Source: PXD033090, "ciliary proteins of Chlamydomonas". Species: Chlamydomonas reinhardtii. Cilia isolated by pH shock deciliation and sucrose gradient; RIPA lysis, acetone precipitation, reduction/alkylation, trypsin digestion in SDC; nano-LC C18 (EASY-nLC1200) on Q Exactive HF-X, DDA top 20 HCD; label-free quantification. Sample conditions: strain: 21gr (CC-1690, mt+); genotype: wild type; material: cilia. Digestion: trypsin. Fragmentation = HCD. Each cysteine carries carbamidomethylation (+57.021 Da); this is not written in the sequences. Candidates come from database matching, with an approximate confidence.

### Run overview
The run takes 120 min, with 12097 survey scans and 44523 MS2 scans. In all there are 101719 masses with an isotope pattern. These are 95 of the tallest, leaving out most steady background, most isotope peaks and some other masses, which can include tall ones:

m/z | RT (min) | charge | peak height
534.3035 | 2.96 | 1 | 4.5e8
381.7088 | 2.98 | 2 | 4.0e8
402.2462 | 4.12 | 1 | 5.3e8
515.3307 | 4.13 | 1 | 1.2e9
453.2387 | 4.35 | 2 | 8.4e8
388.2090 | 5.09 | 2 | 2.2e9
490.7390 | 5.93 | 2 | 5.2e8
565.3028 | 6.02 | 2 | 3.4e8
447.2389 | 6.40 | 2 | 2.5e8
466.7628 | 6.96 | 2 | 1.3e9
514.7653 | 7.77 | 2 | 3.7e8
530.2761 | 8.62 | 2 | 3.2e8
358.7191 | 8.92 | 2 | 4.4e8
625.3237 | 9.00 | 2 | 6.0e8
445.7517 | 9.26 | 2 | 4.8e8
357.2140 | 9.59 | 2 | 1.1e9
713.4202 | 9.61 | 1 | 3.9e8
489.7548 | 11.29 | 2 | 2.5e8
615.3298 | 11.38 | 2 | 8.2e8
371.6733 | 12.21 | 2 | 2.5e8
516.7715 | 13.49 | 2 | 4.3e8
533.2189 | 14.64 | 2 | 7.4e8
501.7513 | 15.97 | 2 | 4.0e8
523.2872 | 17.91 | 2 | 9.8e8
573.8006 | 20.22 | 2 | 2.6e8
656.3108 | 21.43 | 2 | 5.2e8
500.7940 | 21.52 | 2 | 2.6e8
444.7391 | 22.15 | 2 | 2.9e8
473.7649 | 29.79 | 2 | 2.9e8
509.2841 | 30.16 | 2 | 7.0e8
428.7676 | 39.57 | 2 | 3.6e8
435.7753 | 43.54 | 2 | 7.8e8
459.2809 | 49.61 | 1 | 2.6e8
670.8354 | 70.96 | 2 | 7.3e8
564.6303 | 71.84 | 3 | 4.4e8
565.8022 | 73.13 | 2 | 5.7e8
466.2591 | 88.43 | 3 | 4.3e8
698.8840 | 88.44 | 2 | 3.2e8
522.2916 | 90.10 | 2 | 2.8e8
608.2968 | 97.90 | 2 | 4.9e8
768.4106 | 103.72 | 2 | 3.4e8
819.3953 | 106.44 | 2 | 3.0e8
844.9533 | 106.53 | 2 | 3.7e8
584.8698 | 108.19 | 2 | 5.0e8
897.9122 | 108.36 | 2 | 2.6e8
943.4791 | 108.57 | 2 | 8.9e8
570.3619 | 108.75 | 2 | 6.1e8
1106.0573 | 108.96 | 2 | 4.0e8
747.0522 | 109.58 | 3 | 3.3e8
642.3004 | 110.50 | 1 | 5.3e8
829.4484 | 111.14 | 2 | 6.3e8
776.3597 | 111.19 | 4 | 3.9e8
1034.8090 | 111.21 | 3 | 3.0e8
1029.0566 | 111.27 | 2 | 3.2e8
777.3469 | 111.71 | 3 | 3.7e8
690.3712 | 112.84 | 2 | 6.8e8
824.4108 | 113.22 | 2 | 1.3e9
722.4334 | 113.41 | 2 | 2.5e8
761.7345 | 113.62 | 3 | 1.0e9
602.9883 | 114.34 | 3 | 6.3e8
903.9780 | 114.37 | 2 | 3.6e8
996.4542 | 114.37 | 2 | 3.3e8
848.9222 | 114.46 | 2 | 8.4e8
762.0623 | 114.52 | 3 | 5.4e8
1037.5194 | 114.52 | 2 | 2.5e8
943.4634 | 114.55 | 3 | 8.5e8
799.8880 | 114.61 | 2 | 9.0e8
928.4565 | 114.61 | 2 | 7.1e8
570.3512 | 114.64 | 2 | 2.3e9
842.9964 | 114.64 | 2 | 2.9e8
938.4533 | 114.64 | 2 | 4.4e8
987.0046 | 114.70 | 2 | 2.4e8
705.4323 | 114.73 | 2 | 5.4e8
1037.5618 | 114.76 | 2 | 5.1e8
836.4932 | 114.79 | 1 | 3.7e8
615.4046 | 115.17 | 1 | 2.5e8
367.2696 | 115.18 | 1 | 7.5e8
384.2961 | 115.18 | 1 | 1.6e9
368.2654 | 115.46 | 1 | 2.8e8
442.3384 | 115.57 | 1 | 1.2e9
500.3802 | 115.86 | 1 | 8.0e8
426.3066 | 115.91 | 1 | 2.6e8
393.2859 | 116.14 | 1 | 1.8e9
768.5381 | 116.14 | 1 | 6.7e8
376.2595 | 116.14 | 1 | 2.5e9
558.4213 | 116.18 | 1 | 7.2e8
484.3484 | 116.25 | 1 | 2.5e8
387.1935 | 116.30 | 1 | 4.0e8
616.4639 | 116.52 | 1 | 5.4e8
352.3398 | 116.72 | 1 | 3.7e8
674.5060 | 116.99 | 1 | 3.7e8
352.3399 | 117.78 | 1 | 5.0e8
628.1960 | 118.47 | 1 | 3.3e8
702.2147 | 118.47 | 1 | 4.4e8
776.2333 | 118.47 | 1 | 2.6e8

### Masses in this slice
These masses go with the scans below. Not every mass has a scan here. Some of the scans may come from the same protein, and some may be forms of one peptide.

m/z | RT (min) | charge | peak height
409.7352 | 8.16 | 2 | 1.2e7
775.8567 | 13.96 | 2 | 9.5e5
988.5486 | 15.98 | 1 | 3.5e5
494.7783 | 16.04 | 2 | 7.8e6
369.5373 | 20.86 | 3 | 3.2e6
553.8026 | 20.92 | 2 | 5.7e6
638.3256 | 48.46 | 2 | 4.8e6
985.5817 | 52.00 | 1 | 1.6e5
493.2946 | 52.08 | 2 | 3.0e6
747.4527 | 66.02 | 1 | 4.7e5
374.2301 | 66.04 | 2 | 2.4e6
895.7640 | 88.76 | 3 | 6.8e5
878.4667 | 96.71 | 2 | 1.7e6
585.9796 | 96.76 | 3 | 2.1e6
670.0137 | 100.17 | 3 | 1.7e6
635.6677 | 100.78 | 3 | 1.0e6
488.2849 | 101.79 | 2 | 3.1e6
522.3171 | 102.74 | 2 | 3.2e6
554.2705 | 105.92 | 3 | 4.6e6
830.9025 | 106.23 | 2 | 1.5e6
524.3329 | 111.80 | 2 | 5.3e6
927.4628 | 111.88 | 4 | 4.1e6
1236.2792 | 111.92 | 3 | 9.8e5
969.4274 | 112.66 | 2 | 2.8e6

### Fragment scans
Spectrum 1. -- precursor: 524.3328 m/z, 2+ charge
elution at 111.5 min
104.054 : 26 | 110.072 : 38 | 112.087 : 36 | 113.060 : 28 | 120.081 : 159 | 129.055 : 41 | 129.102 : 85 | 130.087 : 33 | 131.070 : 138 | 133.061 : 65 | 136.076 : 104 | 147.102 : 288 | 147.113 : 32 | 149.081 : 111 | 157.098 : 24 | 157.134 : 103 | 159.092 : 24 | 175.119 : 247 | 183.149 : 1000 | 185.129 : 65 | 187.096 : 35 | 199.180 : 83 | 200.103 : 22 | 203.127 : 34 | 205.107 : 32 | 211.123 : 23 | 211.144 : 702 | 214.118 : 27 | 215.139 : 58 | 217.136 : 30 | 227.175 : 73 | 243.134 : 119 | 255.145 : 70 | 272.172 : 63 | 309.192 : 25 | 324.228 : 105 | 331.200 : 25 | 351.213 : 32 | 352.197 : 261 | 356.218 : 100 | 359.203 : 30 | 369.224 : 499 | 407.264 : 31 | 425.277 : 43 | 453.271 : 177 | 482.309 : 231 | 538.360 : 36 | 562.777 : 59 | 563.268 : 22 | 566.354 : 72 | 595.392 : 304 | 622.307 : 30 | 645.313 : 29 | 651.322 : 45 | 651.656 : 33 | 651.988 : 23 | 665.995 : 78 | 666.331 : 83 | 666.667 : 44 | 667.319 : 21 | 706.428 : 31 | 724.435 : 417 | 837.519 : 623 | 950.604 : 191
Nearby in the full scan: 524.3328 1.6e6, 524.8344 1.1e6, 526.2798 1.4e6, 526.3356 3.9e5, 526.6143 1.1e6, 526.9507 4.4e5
Assignments: {"175.119": "y1", "272.172": "y2", "369.224": "y3", "482.309": "y4", "595.392": "y5", "724.435": "y6", "837.519": "y7", "950.604": "y8", "211.144": "b2", "324.228": "b3", "453.271": "b4", "566.354": "b5", "255.145": "y2-NH3", "351.213": "y3-H2O", "352.197": "y3-NH3", "706.428": "y6-H2O", "183.149": "a2", "425.277": "a4", "538.360": "a5", "199.180": "internal LL-CO", "215.139": "internal LE-CO", "227.175": "internal LL", "243.134": "internal LE", "356.218": "internal LLE", "112.087": "imm R-NH3"}
Proposed sequence: PLLELIPPR [almost certain, 99%]
Source protein: Cilia- and flagella-associated protein 70 (CFAP70, A8ITV9)

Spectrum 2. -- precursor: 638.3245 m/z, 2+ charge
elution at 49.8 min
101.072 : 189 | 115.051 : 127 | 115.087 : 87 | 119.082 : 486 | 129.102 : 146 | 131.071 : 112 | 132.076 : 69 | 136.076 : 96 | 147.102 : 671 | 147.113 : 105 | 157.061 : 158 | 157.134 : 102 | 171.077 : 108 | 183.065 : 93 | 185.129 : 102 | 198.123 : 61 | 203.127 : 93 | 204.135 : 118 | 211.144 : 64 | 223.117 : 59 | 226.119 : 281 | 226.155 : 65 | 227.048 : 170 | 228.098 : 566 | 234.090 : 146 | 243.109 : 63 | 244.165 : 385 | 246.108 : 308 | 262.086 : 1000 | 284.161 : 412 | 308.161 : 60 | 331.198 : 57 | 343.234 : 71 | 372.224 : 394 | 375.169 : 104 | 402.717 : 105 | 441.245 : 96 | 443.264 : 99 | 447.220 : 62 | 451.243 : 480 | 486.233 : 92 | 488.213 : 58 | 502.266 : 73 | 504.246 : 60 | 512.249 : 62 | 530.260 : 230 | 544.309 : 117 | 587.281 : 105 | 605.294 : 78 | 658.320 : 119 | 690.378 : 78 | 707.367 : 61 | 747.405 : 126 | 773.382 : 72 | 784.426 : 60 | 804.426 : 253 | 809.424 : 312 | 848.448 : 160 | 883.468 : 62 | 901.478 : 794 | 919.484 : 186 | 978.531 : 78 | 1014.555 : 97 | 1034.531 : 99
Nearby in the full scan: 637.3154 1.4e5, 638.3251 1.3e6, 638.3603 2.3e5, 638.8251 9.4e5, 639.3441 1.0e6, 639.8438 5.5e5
Assignments: {"147.113": "y1", "204.135": "y2", "372.224": "y4", "443.264": "y5", "544.309": "y6", "707.367": "y7", "804.426": "y8", "402.717": "y8 2+", "901.478": "y9", "451.243": "y9 2+", "1014.555": "y10", "262.086": "b2", "375.169": "b3", "129.102": "y1-H2O", "883.468": "y9-H2O", "234.090": "a2", "226.119": "internal PAG", "530.260": "internal PPYTA", "136.076": "imm Y"}
Proposed sequence: TCLPPYTAPAGK [almost certain, 99%]
Source protein: Cilia- and flagella-associated protein 70 (CFAP70, A8ITV9)

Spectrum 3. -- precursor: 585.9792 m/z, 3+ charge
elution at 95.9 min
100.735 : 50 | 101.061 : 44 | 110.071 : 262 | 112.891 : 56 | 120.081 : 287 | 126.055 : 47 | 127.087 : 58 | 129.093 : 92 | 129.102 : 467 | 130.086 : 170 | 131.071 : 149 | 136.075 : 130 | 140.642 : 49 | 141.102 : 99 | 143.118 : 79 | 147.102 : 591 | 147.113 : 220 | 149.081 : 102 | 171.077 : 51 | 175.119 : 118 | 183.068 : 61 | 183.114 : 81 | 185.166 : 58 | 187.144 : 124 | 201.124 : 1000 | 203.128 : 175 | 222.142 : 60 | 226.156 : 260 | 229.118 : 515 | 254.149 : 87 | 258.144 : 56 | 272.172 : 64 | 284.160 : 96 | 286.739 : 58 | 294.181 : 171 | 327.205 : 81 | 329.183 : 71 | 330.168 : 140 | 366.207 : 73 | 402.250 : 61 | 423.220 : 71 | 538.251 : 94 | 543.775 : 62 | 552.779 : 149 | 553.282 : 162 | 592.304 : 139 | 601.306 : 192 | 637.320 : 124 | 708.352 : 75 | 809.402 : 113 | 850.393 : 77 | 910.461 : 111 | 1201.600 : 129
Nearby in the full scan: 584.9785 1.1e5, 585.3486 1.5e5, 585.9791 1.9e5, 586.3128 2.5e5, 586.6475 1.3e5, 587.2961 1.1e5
Assignments: {"147.113": "y1", "294.181": "y2", "423.220": "y3", "538.251": "y4", "637.320": "y5", "708.352": "y6", "809.402": "y7", "910.461": "y8", "552.779": "y10 2+", "1201.600": "y11", "601.306": "y11 2+", "229.118": "b2", "330.168": "b3", "129.102": "y1-H2O", "130.086": "y1-NH3", "543.775": "y10-H2O 2+", "592.304": "y11-H2O 2+", "366.207": "b7-H2O 2+", "201.124": "a2", "226.156": "internal PK", "327.205": "internal TPK", "120.081": "imm F", "553.282": "y10 2+ 13C"}
Proposed sequence: DLTPKPPPTTAVDEFK [almost certain, 99%]
Source protein: Cilia- and flagella-associated protein 70 (CFAP70, A8ITV9)

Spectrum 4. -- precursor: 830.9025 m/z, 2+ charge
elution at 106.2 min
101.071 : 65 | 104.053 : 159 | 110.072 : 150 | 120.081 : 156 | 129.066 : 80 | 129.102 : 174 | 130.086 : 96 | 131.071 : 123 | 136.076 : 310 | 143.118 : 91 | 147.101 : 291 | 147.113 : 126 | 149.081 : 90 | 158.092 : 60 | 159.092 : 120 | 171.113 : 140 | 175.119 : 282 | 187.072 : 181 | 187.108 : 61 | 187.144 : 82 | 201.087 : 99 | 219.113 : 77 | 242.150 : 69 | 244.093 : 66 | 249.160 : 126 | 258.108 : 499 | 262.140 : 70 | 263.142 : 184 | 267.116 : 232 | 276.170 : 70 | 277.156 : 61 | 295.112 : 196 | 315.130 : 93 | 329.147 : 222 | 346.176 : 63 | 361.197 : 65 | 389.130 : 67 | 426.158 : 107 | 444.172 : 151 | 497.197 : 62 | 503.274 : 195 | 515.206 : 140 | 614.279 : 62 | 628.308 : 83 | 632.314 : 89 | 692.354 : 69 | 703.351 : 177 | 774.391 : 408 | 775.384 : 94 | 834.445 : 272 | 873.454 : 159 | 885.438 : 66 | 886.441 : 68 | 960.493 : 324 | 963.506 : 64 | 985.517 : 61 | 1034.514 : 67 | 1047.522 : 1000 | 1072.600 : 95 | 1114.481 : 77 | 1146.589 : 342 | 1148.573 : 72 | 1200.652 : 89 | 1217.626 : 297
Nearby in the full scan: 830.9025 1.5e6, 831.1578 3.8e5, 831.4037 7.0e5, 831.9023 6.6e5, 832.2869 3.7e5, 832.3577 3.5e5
Assignments: {"175.119": "y1", "361.197": "y2", "503.274": "y4", "632.314": "y5", "703.351": "y6", "774.391": "y7", "873.454": "y8", "960.493": "y9", "1047.522": "y10", "1146.589": "y11", "1217.626": "y12", "187.072": "b2", "258.108": "b3", "315.130": "b4", "444.172": "b5", "515.206": "b6", "614.279": "b7", "158.092": "y1-NH3", "426.158": "b5-H2O", "497.197": "b6-H2O", "101.071": "internal AG-CO", "129.066": "internal AG", "143.118": "internal AV-CO", "171.113": "internal AV", "187.108": "internal VS", "201.087": "internal EA", "242.150": "internal VAA", "244.093": "internal DAG", "329.147": "internal AGEA", "159.092": "imm W"}
Proposed sequence: ADAGEAVSSVAAEAAWR [almost certain, 99%]
Source protein: Cilia- and flagella-associated protein 70 (CFAP70, A8ITV9)

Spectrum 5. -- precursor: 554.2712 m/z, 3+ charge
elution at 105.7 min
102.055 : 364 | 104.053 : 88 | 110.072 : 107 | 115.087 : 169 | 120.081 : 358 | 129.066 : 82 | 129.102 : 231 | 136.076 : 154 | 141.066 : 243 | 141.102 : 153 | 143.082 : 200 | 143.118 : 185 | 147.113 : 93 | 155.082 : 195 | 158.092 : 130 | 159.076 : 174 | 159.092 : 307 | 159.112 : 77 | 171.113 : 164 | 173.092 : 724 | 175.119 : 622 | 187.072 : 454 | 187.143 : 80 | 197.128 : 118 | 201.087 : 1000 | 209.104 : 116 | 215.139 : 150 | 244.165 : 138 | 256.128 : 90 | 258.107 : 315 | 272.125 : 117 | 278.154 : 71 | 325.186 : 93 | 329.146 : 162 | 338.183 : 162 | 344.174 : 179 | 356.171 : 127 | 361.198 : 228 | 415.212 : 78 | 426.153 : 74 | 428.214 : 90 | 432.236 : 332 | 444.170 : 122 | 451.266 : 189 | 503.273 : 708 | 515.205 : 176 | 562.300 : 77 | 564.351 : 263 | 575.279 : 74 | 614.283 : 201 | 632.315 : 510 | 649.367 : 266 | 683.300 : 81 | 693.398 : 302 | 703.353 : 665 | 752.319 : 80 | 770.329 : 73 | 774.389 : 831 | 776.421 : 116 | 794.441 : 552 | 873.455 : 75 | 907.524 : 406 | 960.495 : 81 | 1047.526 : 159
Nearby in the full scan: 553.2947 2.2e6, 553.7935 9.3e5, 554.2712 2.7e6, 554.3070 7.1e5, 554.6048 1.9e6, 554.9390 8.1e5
Same neutral mass as scan 4, at another charge and at about the same time. The peaks in common include scan 4's y2, y4, y5, y6, y7, y8, y9 and y10.
Assignments: {"175.119": "y1", "361.198": "y2", "432.236": "y3", "503.273": "y4", "632.315": "y5", "703.353": "y6", "774.389": "y7", "873.455": "y8", "960.495": "y9", "1047.526": "y10", "187.072": "b2", "258.107": "b3", "444.170": "b5", "515.205": "b6", "614.283": "b7", "158.092": "y1-NH3", "344.174": "y2-NH3", "415.212": "y3-NH3", "683.300": "b8-H2O", "770.329": "b9-H2O", "159.076": "a2", "115.087": "internal AA-CO", "129.066": "internal AG", "143.082": "internal AA", "143.118": "internal AV-CO", "171.113": "internal AV", "173.092": "internal EA-CO", "201.087": "internal EA", "272.125": "internal AAE", "329.146": "internal AGEA", "102.055": "imm E", "159.092": "imm W"}
Proposed sequence: ADAGEAVSSVAAEAAWR [almost certain, 99%]
Source protein: Cilia- and flagella-associated protein 70 (CFAP70, A8ITV9)

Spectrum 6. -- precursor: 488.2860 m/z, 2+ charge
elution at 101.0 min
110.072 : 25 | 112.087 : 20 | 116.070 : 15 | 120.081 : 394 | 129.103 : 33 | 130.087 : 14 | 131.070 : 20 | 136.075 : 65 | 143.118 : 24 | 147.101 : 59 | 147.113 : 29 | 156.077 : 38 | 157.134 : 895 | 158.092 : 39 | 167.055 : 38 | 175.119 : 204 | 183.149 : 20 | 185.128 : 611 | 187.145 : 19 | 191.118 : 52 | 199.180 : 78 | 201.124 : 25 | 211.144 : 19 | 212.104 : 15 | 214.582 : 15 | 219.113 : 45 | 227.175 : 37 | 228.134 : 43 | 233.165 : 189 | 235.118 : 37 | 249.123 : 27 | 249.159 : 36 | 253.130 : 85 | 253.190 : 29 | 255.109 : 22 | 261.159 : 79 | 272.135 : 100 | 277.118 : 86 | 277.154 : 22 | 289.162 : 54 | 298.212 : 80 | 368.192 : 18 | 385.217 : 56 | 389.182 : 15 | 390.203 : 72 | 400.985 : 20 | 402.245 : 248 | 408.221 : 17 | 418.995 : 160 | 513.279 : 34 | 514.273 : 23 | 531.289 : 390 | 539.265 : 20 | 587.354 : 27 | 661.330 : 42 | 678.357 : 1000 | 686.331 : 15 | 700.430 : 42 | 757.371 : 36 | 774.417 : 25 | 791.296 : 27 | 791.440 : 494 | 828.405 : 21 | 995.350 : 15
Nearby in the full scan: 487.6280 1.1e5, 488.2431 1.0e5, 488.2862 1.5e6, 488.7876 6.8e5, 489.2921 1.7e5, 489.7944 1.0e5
Assignments: {"175.119": "y1", "289.162": "y2", "402.245": "y3", "531.289": "y4", "678.357": "y5", "791.440": "y6", "185.128": "b2", "298.212": "b3", "158.092": "y1-NH3", "272.135": "y2-NH3", "385.217": "y3-NH3", "513.279": "y4-H2O", "661.330": "y5-NH3", "774.417": "y6-NH3", "157.134": "a2", "199.180": "internal LI-CO", "227.175": "internal LI", "228.134": "internal LN", "233.165": "internal IF-CO", "249.123": "internal FE-CO", "261.159": "internal IF", "277.118": "internal FE", "390.203": "internal IFE", "112.087": "imm R-NH3", "120.081": "imm F"}
Proposed sequence: ALIFELNR [almost certain, 99%]
Source protein: Cilia- and flagella-associated protein 70 (CFAP70, A8ITV9)

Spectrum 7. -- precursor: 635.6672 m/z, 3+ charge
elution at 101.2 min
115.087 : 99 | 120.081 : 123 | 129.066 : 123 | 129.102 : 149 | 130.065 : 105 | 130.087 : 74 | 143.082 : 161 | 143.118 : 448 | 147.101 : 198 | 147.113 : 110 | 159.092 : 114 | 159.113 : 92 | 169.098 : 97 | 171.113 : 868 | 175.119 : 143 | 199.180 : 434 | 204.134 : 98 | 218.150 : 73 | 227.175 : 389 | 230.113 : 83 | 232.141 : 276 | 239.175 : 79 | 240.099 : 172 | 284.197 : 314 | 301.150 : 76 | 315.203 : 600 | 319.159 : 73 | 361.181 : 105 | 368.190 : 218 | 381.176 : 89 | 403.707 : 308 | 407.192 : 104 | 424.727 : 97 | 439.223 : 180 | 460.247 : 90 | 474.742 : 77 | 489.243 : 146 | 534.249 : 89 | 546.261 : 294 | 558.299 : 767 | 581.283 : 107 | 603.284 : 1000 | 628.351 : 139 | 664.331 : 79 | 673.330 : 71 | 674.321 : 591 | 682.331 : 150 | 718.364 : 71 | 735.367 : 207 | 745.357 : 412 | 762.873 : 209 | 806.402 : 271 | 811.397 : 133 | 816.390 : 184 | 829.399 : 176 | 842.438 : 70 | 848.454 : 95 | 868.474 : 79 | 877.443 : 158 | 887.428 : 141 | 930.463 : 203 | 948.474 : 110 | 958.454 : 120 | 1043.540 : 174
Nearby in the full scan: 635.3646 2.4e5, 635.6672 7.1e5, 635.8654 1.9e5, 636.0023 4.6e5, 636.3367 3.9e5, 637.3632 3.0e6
Assignments: {"175.119": "y1", "232.141": "y2", "361.181": "y3", "489.243": "y5", "546.261": "y6", "603.284": "y7", "674.321": "y8", "745.357": "y9", "816.390": "y10", "887.428": "y11", "958.454": "y12", "762.873": "y18 2+", "811.397": "y19 2+", "171.113": "b2", "284.197": "b3", "848.454": "b9", "143.118": "a2", "115.087": "internal AA-CO", "129.066": "internal AG", "143.082": "internal AA", "381.176": "internal PPDA", "407.192": "internal PPPD"}
Proposed sequence: AVLPPPDASVAAAAAGGGAEGR [almost certain, 99%]
Source protein: Cilia- and flagella-associated protein 70 (CFAP70, A8ITV9)

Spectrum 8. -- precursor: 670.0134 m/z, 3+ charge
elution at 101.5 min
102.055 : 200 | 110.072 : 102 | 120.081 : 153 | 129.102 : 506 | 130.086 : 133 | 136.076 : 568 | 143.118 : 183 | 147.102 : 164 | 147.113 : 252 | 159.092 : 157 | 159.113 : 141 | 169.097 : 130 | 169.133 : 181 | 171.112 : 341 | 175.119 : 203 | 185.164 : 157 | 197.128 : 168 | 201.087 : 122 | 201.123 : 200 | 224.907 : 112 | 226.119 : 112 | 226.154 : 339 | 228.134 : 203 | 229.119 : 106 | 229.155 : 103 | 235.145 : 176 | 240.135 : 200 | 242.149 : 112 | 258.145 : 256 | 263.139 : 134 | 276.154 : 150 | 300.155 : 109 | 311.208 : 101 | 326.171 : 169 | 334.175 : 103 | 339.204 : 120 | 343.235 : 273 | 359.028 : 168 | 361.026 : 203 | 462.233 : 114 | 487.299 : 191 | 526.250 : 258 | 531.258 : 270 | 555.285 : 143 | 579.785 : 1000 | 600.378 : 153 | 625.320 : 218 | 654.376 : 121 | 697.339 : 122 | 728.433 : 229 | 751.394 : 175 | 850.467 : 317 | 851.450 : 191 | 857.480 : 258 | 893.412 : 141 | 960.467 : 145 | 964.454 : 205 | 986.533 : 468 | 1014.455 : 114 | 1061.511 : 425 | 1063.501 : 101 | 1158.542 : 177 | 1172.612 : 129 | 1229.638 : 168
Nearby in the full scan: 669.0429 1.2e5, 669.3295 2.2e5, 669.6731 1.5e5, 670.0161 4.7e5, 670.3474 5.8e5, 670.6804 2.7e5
Assignments: {"147.113": "y1", "276.154": "y2", "462.233": "y3", "893.412": "y7", "964.454": "y8", "1061.511": "y9", "531.258": "y9 2+", "1158.542": "y10", "579.785": "y10 2+", "226.154": "b2", "751.394": "b7", "850.467": "b8", "1172.612": "b12", "129.102": "y1-H2O", "130.086": "y1-NH3", "258.145": "y2-H2O", "226.119": "internal PAG", "300.155": "internal VEA", "326.171": "internal PVE", "526.250": "internal PVEAE", "625.320": "internal PVEAEV", "102.055": "imm E", "159.092": "imm W"}
Proposed sequence: PKPVEAEVPPAGTCLWEK [almost certain, 99%]
Source protein: Cilia- and flagella-associated protein 70 (CFAP70, A8ITV9)

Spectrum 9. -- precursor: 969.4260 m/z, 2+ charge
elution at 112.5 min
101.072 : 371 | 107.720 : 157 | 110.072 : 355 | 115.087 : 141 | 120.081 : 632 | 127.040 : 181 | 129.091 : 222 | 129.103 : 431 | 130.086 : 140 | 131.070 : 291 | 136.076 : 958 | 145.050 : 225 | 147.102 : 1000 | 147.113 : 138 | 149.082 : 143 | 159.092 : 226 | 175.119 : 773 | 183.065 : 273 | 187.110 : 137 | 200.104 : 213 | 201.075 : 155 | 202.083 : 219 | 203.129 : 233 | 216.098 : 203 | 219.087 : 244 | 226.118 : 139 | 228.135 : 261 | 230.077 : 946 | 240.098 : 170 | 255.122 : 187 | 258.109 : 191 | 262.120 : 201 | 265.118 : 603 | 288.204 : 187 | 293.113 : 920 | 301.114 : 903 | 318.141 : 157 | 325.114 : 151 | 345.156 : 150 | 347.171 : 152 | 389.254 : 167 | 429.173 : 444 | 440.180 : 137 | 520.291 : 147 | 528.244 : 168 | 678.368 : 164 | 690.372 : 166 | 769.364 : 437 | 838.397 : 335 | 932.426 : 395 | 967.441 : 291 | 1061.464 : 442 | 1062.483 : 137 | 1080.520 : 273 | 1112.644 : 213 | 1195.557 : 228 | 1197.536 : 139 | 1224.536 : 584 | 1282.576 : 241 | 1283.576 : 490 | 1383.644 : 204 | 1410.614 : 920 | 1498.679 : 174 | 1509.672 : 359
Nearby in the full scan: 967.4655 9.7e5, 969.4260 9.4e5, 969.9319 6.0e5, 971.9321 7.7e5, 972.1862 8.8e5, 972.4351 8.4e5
Assignments: {"175.119": "y1", "288.204": "y2", "769.364": "y6", "932.426": "y7", "1061.464": "y8", "1224.536": "y9", "1410.614": "y10", "1509.672": "y11", "230.077": "b2", "301.114": "b3", "429.173": "b4", "528.244": "b5", "202.083": "a2", "101.072": "imm Q", "136.076": "imm Y", "159.092": "imm W"}
Proposed sequence: NDAQVWYEYGTYCLR [almost certain, 99%]
Source protein: Cilia- and flagella-associated protein 70 (CFAP70, A8ITV9)
Probably mixed in: YEFNTSDLECSAMTLR (2+, m/z 968.93): b2 293.113, b3 440.180, y4 520.291, y9 1080.520, y11 1282.576

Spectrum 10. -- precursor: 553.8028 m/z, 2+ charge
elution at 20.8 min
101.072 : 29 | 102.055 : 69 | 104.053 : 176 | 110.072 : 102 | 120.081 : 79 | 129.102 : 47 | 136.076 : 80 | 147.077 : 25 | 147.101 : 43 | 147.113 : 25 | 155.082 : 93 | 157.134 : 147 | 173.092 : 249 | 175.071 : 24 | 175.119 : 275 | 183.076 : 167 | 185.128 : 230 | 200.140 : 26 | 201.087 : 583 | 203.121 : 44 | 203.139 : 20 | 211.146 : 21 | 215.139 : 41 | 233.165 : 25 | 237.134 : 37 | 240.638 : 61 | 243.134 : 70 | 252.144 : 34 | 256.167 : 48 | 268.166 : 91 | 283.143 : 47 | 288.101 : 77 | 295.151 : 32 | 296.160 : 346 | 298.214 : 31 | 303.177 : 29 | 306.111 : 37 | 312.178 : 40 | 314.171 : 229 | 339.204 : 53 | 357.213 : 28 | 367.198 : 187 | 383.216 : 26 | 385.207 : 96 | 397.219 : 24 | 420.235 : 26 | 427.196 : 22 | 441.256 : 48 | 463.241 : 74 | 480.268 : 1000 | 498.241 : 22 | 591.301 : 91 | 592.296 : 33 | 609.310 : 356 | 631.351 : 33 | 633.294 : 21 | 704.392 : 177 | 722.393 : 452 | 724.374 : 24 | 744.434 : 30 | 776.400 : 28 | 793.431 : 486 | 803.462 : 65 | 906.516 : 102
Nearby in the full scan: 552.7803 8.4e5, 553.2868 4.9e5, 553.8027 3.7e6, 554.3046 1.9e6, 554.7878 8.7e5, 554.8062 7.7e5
Assignments: {"175.119": "y1", "312.178": "y2", "383.216": "y3", "480.268": "y4", "609.310": "y5", "722.393": "y6", "793.431": "y7", "397.219": "y7 2+", "906.516": "y8", "201.087": "b2", "314.171": "b3", "385.207": "b4", "295.151": "y2-NH3", "463.241": "y4-NH3", "591.301": "y5-H2O", "776.400": "y7-NH3", "183.076": "b2-H2O", "296.160": "b3-H2O", "367.198": "b4-H2O", "102.055": "a1", "173.092": "a2", "357.213": "a4", "157.134": "internal AL-CO", "185.128": "internal AL", "215.139": "internal LE-CO", "243.134": "internal LE", "256.167": "internal ALA", "298.214": "internal LAL", "110.072": "imm H"}
Proposed sequence: EALALEPAHR [almost certain, 99%]
Source protein: Cilia- and flagella-associated protein 70 (CFAP70, A8ITV9)

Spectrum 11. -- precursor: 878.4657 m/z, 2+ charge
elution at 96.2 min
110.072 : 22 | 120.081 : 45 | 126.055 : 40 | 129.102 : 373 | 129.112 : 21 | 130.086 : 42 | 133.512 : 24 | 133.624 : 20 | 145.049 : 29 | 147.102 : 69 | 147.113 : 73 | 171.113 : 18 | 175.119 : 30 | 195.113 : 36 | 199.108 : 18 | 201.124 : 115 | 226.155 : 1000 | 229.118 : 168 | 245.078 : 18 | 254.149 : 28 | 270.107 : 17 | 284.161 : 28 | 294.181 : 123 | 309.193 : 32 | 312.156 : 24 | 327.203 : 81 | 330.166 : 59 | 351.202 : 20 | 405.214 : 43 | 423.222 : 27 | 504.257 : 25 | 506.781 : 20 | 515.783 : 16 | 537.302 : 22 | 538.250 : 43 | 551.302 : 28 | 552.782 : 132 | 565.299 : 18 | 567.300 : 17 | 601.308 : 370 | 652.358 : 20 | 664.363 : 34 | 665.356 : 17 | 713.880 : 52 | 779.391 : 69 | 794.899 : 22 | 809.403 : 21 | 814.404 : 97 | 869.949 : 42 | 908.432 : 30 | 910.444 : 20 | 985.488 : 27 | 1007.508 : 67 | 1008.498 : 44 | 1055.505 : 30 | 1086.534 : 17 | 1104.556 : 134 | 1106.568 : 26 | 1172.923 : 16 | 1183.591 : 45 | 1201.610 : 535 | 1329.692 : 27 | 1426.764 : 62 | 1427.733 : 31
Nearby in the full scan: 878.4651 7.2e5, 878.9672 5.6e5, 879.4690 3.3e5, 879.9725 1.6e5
The same neutral mass as scan 3, at another charge and at about the same time. Recurring here: that scan's y2, y3, y4, y7, y8, y10 2+, y11 and y11 2+.
Assignments: {"147.113": "y1", "294.181": "y2", "423.222": "y3", "538.250": "y4", "809.403": "y7", "910.444": "y8", "1007.508": "y9", "504.257": "y9 2+", "1104.556": "y10", "552.782": "y10 2+", "1201.610": "y11", "601.308": "y11 2+", "1329.692": "y12", "665.356": "y12 2+", "1426.764": "y13", "713.880": "y13 2+", "229.118": "b2", "330.166": "b3", "129.102": "y1-H2O", "130.086": "y1-NH3", "405.214": "y3-H2O", "1183.591": "y11-H2O", "312.156": "b3-H2O", "537.302": "b5-H2O", "515.783": "b10-H2O 2+", "551.302": "b11-H2O 2+", "201.124": "a2", "869.949": "precursor-NH3 2+", "171.113": "internal AV", "195.113": "internal PP", "199.108": "internal TP", "226.155": "internal PK", "245.078": "internal DE", "309.193": "internal TPK-H2O", "327.203": "internal TPK", "565.299": "internal PPPTTA", "120.081": "imm F"}
Proposed sequence: DLTPKPPPTTAVDEFK [almost certain, 99%]
Source protein: Cilia- and flagella-associated protein 70 (CFAP70, A8ITV9)

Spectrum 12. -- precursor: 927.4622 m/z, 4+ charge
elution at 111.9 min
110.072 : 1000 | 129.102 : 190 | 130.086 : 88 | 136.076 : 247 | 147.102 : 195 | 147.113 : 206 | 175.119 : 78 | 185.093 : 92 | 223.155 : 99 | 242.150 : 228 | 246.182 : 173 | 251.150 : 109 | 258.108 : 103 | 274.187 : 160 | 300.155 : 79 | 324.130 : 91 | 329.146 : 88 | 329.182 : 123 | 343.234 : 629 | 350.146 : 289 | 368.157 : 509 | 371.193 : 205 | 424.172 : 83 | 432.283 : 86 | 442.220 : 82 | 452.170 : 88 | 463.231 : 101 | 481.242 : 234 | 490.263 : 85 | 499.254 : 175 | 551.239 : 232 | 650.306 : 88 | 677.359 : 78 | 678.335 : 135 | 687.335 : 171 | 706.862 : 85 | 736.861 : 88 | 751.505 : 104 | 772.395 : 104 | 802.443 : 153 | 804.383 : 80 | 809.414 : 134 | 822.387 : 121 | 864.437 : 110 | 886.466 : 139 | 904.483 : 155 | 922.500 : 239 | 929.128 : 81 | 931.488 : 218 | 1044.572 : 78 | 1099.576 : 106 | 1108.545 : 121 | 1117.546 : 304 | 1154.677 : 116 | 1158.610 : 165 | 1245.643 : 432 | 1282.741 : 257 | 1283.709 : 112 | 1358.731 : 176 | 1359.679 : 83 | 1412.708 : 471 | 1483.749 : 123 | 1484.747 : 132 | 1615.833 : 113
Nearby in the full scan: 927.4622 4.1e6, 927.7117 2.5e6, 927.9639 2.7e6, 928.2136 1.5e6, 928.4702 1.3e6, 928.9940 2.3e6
Assignments: {"147.113": "y1", "246.182": "y2", "432.283": "y4", "886.466": "y7", "1099.576": "y10", "1412.708": "y13", "706.862": "y13 2+", "1483.749": "y14", "1117.546": "y21 2+", "368.157": "b3", "481.242": "b4", "809.414": "b7", "922.500": "b8", "687.335": "b12 2+", "736.861": "b13 2+", "129.102": "y1-H2O", "130.086": "y1-NH3", "1108.545": "y21-H2O 2+", "350.146": "b3-H2O", "463.231": "b4-H2O", "677.359": "b6-H2O", "904.483": "b8-H2O", "678.335": "b12-H2O 2+", "185.093": "internal PS", "223.155": "internal HI-CO", "251.150": "internal HI", "329.182": "internal TLN", "452.170": "internal PGCH", "551.239": "internal PGCHV", "650.306": "internal PWASAH", "110.072": "imm H", "136.076": "imm Y", "1484.747": "y14 13C"}
Proposed sequence: ETHITLNIPGCHVPWASAHTAPSEGGVYQYSVVK selected as M+1 [highly likely, 90%]
Source protein: Cilia- and flagella-associated protein 70 (CFAP70, A8ITV9)

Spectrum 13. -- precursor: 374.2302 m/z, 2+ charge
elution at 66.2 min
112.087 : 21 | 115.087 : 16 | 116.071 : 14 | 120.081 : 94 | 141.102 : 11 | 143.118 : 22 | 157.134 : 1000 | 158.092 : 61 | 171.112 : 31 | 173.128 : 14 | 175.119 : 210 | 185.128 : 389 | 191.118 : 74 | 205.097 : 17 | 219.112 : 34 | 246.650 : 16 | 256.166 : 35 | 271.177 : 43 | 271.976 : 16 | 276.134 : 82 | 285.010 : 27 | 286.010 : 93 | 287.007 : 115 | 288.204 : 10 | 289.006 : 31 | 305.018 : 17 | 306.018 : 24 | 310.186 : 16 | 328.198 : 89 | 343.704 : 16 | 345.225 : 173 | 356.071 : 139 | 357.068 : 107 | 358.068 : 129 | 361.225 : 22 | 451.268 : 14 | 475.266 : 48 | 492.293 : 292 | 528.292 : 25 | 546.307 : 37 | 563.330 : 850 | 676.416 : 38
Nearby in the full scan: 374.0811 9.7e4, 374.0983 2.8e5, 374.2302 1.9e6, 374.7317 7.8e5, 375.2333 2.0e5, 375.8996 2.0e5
Assignments: {"175.119": "y1", "288.204": "y2", "345.225": "y3", "492.293": "y4", "246.650": "y4 2+", "563.330": "y5", "676.416": "y6", "185.128": "b2", "256.166": "b3", "158.092": "y1-NH3", "271.177": "y2-NH3", "328.198": "y3-NH3", "475.266": "y4-NH3", "546.307": "y5-NH3", "157.134": "a2", "143.118": "internal GL-CO", "171.112": "internal GL", "191.118": "internal AF-CO", "205.097": "internal FG", "219.112": "internal AF", "276.134": "internal AFG", "112.087": "imm R-NH3", "120.081": "imm F"}
Proposed sequence: ALAFGLR [almost certain, 99%]
Source protein: Cilia- and flagella-associated protein 70 (CFAP70, A8ITV9)

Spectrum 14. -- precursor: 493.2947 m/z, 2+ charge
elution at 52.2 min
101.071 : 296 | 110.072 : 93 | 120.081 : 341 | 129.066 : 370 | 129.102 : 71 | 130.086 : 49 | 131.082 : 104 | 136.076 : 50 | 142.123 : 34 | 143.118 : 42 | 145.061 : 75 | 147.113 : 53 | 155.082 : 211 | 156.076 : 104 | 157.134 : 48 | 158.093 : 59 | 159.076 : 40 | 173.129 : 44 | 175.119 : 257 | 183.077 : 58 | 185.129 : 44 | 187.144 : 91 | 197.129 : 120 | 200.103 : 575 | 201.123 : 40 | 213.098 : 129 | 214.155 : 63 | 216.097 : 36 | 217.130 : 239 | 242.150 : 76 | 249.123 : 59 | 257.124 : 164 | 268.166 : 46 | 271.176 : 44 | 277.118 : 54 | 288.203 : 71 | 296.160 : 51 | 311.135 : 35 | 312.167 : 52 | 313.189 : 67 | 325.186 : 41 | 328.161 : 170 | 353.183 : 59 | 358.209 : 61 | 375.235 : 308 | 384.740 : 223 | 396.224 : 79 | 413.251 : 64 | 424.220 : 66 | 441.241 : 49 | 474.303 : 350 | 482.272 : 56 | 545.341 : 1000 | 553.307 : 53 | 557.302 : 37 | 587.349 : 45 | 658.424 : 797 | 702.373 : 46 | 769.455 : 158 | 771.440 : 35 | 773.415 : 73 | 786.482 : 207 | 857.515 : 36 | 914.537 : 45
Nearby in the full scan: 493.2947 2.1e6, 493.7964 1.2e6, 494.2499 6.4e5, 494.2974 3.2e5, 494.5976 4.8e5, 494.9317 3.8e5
Assignments: {"175.119": "y1", "288.203": "y2", "375.235": "y3", "474.303": "y4", "545.341": "y5", "658.424": "y6", "786.482": "y7", "857.515": "y8", "914.537": "y9", "129.066": "b2", "200.103": "b3", "328.161": "b4", "441.241": "b5", "158.093": "y1-NH3", "271.176": "y2-NH3", "358.209": "y3-NH3", "769.455": "y7-NH3", "384.740": "y7-H2O 2+", "311.135": "b4-NH3", "424.220": "b5-NH3", "101.071": "a2", "413.251": "a5", "157.134": "internal LA-CO", "173.129": "internal SL-CO", "185.129": "internal LA", "201.123": "internal SL", "214.155": "internal QL-CO", "242.150": "internal QL", "257.124": "internal GAQ", "313.189": "internal AQL"}
Proposed sequence: AGAQLAVSLR [almost certain, 99%]
Source protein: Cilia- and flagella-associated protein 70 (CFAP70, A8ITV9)

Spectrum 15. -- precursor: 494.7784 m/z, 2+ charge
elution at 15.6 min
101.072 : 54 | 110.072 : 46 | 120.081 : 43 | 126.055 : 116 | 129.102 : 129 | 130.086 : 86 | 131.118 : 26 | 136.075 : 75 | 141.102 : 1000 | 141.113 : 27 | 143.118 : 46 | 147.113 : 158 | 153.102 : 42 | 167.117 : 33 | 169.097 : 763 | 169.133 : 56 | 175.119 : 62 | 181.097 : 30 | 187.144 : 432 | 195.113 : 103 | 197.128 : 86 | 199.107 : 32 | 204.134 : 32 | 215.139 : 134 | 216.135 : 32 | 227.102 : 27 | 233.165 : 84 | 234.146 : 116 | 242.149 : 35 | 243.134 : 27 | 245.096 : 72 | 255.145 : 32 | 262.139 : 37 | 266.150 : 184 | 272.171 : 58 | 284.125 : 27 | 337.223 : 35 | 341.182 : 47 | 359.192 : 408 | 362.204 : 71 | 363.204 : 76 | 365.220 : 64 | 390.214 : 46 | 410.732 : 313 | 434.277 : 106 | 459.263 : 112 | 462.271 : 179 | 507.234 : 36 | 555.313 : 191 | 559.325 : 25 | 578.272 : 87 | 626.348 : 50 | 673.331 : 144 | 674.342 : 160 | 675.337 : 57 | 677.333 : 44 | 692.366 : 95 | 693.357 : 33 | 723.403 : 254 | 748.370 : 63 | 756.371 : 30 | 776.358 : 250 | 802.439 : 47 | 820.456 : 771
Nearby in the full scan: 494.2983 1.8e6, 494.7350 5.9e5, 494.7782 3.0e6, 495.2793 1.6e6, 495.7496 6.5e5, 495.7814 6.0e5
Assignments: {"147.113": "y1", "262.139": "y2", "359.192": "y3", "555.313": "y5", "626.348": "y6", "723.403": "y7", "362.204": "y7 2+", "820.456": "y8", "410.732": "y8 2+", "459.263": "y9 2+", "169.097": "b2", "266.150": "b3", "363.204": "b4", "129.102": "y1-H2O", "130.086": "y1-NH3", "341.182": "y3-H2O", "802.439": "y8-H2O", "141.102": "a2", "167.117": "internal PP-CO", "169.133": "internal PV-CO", "195.113": "internal PP", "197.128": "internal PV", "365.220": "internal PAPV", "462.271": "internal PPAPV", "559.325": "internal PPPAPV"}
Proposed sequence: APPPAPVPDK [almost certain, 99%]
Source protein: Cilia- and flagella-associated protein 70 (CFAP70, A8ITV9)

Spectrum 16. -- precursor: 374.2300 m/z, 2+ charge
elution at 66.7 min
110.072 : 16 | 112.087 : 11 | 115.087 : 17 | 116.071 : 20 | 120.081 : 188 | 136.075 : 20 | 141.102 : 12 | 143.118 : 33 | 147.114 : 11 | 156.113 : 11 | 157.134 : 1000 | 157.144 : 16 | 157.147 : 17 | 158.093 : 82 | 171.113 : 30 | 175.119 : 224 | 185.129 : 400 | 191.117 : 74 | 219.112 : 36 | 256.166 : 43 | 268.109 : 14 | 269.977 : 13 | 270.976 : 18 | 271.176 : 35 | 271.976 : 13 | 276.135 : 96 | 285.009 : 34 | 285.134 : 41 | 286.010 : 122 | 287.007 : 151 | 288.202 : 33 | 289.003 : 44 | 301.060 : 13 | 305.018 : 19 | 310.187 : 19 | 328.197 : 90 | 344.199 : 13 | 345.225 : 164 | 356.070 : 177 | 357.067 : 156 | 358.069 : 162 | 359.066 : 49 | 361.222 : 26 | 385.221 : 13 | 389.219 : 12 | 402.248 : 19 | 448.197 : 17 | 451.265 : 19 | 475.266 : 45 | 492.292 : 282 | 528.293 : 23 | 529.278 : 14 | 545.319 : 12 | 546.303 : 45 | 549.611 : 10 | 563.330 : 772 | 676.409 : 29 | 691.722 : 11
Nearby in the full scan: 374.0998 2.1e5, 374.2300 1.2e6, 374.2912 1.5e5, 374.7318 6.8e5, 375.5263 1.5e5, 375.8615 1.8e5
The same precursor as scan 13. Shared peaks include scan 13's b2, b3, y1, y2, y3, y4, y5 and y6.
Assignments: {"175.119": "y1", "288.202": "y2", "345.225": "y3", "492.292": "y4", "563.330": "y5", "676.409": "y6", "185.129": "b2", "256.166": "b3", "158.093": "y1-NH3", "271.176": "y2-NH3", "328.197": "y3-NH3", "475.266": "y4-NH3", "546.303": "y5-NH3", "385.221": "b4-H2O", "157.134": "a2", "143.118": "internal GL-CO", "171.113": "internal GL", "191.117": "internal AF-CO", "219.112": "internal AF", "276.135": "internal AFG", "389.219": "internal LAFG", "112.087": "imm R-NH3", "120.081": "imm F"}
Proposed sequence: ALAFGLR [almost certain, 99%]
Source protein: Cilia- and flagella-associated protein 70 (CFAP70, A8ITV9)

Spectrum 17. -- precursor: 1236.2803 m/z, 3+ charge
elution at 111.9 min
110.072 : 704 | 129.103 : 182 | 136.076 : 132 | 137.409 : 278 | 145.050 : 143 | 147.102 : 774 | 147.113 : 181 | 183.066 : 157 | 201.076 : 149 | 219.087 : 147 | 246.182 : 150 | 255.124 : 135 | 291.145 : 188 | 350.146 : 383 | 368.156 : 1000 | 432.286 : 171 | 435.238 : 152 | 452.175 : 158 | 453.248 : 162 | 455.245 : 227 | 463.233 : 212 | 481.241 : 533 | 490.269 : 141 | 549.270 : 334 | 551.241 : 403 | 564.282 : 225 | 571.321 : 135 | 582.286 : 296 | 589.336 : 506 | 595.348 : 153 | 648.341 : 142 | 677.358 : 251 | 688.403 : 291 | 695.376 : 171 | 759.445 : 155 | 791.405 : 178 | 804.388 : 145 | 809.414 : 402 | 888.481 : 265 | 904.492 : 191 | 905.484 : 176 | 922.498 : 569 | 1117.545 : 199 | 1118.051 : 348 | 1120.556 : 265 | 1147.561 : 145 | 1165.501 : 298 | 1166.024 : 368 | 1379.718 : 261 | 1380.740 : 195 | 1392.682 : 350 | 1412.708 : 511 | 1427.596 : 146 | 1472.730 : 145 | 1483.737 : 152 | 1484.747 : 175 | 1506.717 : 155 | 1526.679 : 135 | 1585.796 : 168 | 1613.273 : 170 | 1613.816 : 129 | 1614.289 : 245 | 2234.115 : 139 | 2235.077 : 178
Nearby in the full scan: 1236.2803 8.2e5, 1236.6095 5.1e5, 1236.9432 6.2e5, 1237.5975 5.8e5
Assignments: {"147.113": "y1", "246.182": "y2", "432.286": "y4", "595.348": "y5", "1412.708": "y13", "1483.737": "y14", "2234.115": "y21", "1117.545": "y21 2+", "1392.682": "y26 2+", "1613.273": "y30 2+", "368.156": "b3", "481.241": "b4", "582.286": "b5", "695.376": "b6", "809.414": "b7", "922.498": "b8", "1472.730": "b13", "1147.561": "b21 2+", "129.103": "y1-H2O", "350.146": "b3-H2O", "463.233": "b4-H2O", "564.282": "b5-H2O", "677.358": "b6-H2O", "791.405": "b7-H2O", "904.492": "b8-H2O", "905.484": "b8-NH3", "453.248": "b8-NH3 2+", "551.241": "internal PGCHV", "110.072": "imm H", "136.076": "imm Y", "1118.051": "y21 2+ 13C", "1484.747": "y14 13C"}
Proposed sequence: ETHITLNIPGCHVPWASAHTAPSEGGVYQYSVVK selected as M+1 [highly likely, 90%]
Source protein: Cilia- and flagella-associated protein 70 (CFAP70, A8ITV9)

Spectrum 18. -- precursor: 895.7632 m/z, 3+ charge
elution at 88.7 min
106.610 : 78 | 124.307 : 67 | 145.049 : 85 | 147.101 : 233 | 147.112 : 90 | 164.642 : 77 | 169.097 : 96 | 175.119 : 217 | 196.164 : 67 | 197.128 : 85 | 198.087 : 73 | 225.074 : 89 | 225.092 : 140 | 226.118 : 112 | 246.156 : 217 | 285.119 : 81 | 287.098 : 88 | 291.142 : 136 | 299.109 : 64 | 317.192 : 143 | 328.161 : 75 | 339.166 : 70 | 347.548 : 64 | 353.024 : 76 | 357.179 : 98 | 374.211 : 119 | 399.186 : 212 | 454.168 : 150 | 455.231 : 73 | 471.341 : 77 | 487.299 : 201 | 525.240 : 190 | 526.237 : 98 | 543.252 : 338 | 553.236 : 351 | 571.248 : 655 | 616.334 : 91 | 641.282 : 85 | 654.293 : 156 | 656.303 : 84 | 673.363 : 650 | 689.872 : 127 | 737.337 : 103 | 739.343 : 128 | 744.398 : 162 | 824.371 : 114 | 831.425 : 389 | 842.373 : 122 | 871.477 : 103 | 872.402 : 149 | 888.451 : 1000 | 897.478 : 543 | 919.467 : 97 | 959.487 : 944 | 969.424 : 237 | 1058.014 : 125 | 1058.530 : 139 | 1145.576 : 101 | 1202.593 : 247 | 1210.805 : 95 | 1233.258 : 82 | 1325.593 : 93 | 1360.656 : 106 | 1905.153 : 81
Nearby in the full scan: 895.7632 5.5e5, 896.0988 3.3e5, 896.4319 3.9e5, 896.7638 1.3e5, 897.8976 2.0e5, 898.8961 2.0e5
Assignments: {"175.119": "y1", "246.156": "y2", "374.211": "y3", "487.299": "y4", "616.334": "y5", "673.363": "y6", "744.398": "y7", "831.425": "y8", "888.451": "y9", "959.487": "y10", "1145.576": "y12", "1202.593": "y13", "1360.656": "y15", "1058.014": "y23 2+", "571.248": "b8", "739.343": "b10", "969.424": "b12", "1325.593": "b16", "454.168": "b7-H2O", "553.236": "b8-H2O", "543.252": "a8", "169.097": "internal PA", "197.128": "internal VP", "287.098": "internal GGN[Deamidated]G", "399.186": "internal PATE"}
Proposed sequence: AGGN[Deamidated]GGGVPATEPSTASAGSVAGSAGELQAR [highly likely, 85%]
Source protein: Cilia- and flagella-associated protein 70 (CFAP70, A8ITV9)

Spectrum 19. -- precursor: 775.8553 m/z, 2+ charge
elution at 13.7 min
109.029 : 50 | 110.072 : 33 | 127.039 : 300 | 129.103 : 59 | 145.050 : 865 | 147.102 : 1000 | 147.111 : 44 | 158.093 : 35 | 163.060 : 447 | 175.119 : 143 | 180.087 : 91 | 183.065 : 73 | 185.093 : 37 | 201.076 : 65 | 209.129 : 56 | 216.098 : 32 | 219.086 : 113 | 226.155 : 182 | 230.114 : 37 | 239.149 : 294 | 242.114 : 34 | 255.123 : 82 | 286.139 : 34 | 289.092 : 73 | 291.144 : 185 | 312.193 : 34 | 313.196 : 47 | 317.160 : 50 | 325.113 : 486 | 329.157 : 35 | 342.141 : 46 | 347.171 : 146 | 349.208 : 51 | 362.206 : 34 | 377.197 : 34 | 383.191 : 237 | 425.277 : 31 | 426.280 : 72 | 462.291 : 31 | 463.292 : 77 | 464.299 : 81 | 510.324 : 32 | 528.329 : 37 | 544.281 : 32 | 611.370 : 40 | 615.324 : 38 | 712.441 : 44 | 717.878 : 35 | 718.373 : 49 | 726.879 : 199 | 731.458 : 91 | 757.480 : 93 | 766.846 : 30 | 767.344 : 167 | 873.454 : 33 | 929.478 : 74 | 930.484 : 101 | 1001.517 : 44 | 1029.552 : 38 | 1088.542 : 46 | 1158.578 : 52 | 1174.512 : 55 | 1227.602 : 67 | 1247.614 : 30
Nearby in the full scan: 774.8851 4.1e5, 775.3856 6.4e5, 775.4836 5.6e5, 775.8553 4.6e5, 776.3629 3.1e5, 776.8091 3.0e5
Assignments: {"175.119": "y1", "377.197": "y3", "1174.512": "b10", "158.093": "y1-NH3", "766.846": "precursor-H2O 2+", "767.344": "precursor-NH3 2+"}
Proposed sequence: RAELASCEQEMAR [about even, 60%]
Source protein: Cilia- and flagella-associated protein 70 (CFAP70, A8ITV9), if the peptide is right

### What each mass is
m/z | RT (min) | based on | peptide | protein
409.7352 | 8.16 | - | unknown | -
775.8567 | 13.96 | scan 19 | RAELASCEQEMAR (uncertain) | CFAP70, if the peptide is right
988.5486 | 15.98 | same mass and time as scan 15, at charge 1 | APPPAPVPDK | CFAP70
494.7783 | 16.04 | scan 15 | APPPAPVPDK | CFAP70
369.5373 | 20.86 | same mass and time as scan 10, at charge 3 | EALALEPAHR | CFAP70
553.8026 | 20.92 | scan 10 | EALALEPAHR | CFAP70
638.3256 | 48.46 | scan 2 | TCLPPYTAPAGK | CFAP70
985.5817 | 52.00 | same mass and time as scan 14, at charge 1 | AGAQLAVSLR | CFAP70
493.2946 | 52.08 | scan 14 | AGAQLAVSLR | CFAP70
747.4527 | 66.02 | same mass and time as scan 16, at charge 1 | ALAFGLR | CFAP70
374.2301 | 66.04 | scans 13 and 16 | ALAFGLR | CFAP70
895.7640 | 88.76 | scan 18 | AGGN[Deamidated]GGGVPATEPSTASAGSVAGSAGELQAR | CFAP70
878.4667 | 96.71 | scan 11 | DLTPKPPPTTAVDEFK | CFAP70
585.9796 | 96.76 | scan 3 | DLTPKPPPTTAVDEFK | CFAP70
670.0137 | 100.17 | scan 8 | PKPVEAEVPPAGTCLWEK | CFAP70
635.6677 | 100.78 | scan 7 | AVLPPPDASVAAAAAGGGAEGR | CFAP70
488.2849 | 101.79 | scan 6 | ALIFELNR | CFAP70
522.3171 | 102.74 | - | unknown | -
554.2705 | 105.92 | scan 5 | ADAGEAVSSVAAEAAWR | CFAP70
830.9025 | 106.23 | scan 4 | ADAGEAVSSVAAEAAWR | CFAP70
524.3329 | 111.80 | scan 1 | PLLELIPPR | CFAP70
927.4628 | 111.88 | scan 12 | ETHITLNIPGCHVPWASAHTAPSEGGVYQYSVVK selected as M+1 | CFAP70
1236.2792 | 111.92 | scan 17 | ETHITLNIPGCHVPWASAHTAPSEGGVYQYSVVK selected as M+1 | CFAP70
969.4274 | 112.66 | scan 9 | NDAQVWYEYGTYCLR | CFAP70

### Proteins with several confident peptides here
- Scans 1, 2, 3, 4, 5, 6, 7, 8, 9, 10, 11, 12, 13, 14, 15, 16, 17 and 18: 14 peptides of Cilia- and flagella-associated protein 70 (CFAP70, A8ITV9). These scans cover residues 46-79, 344-383, 401-425, 441-462, 465-472, 538-547, 581-595, 610-619, 718-748, 831-847 and 1007-1013 of its 1104 residues. Scan 19 may belong here too.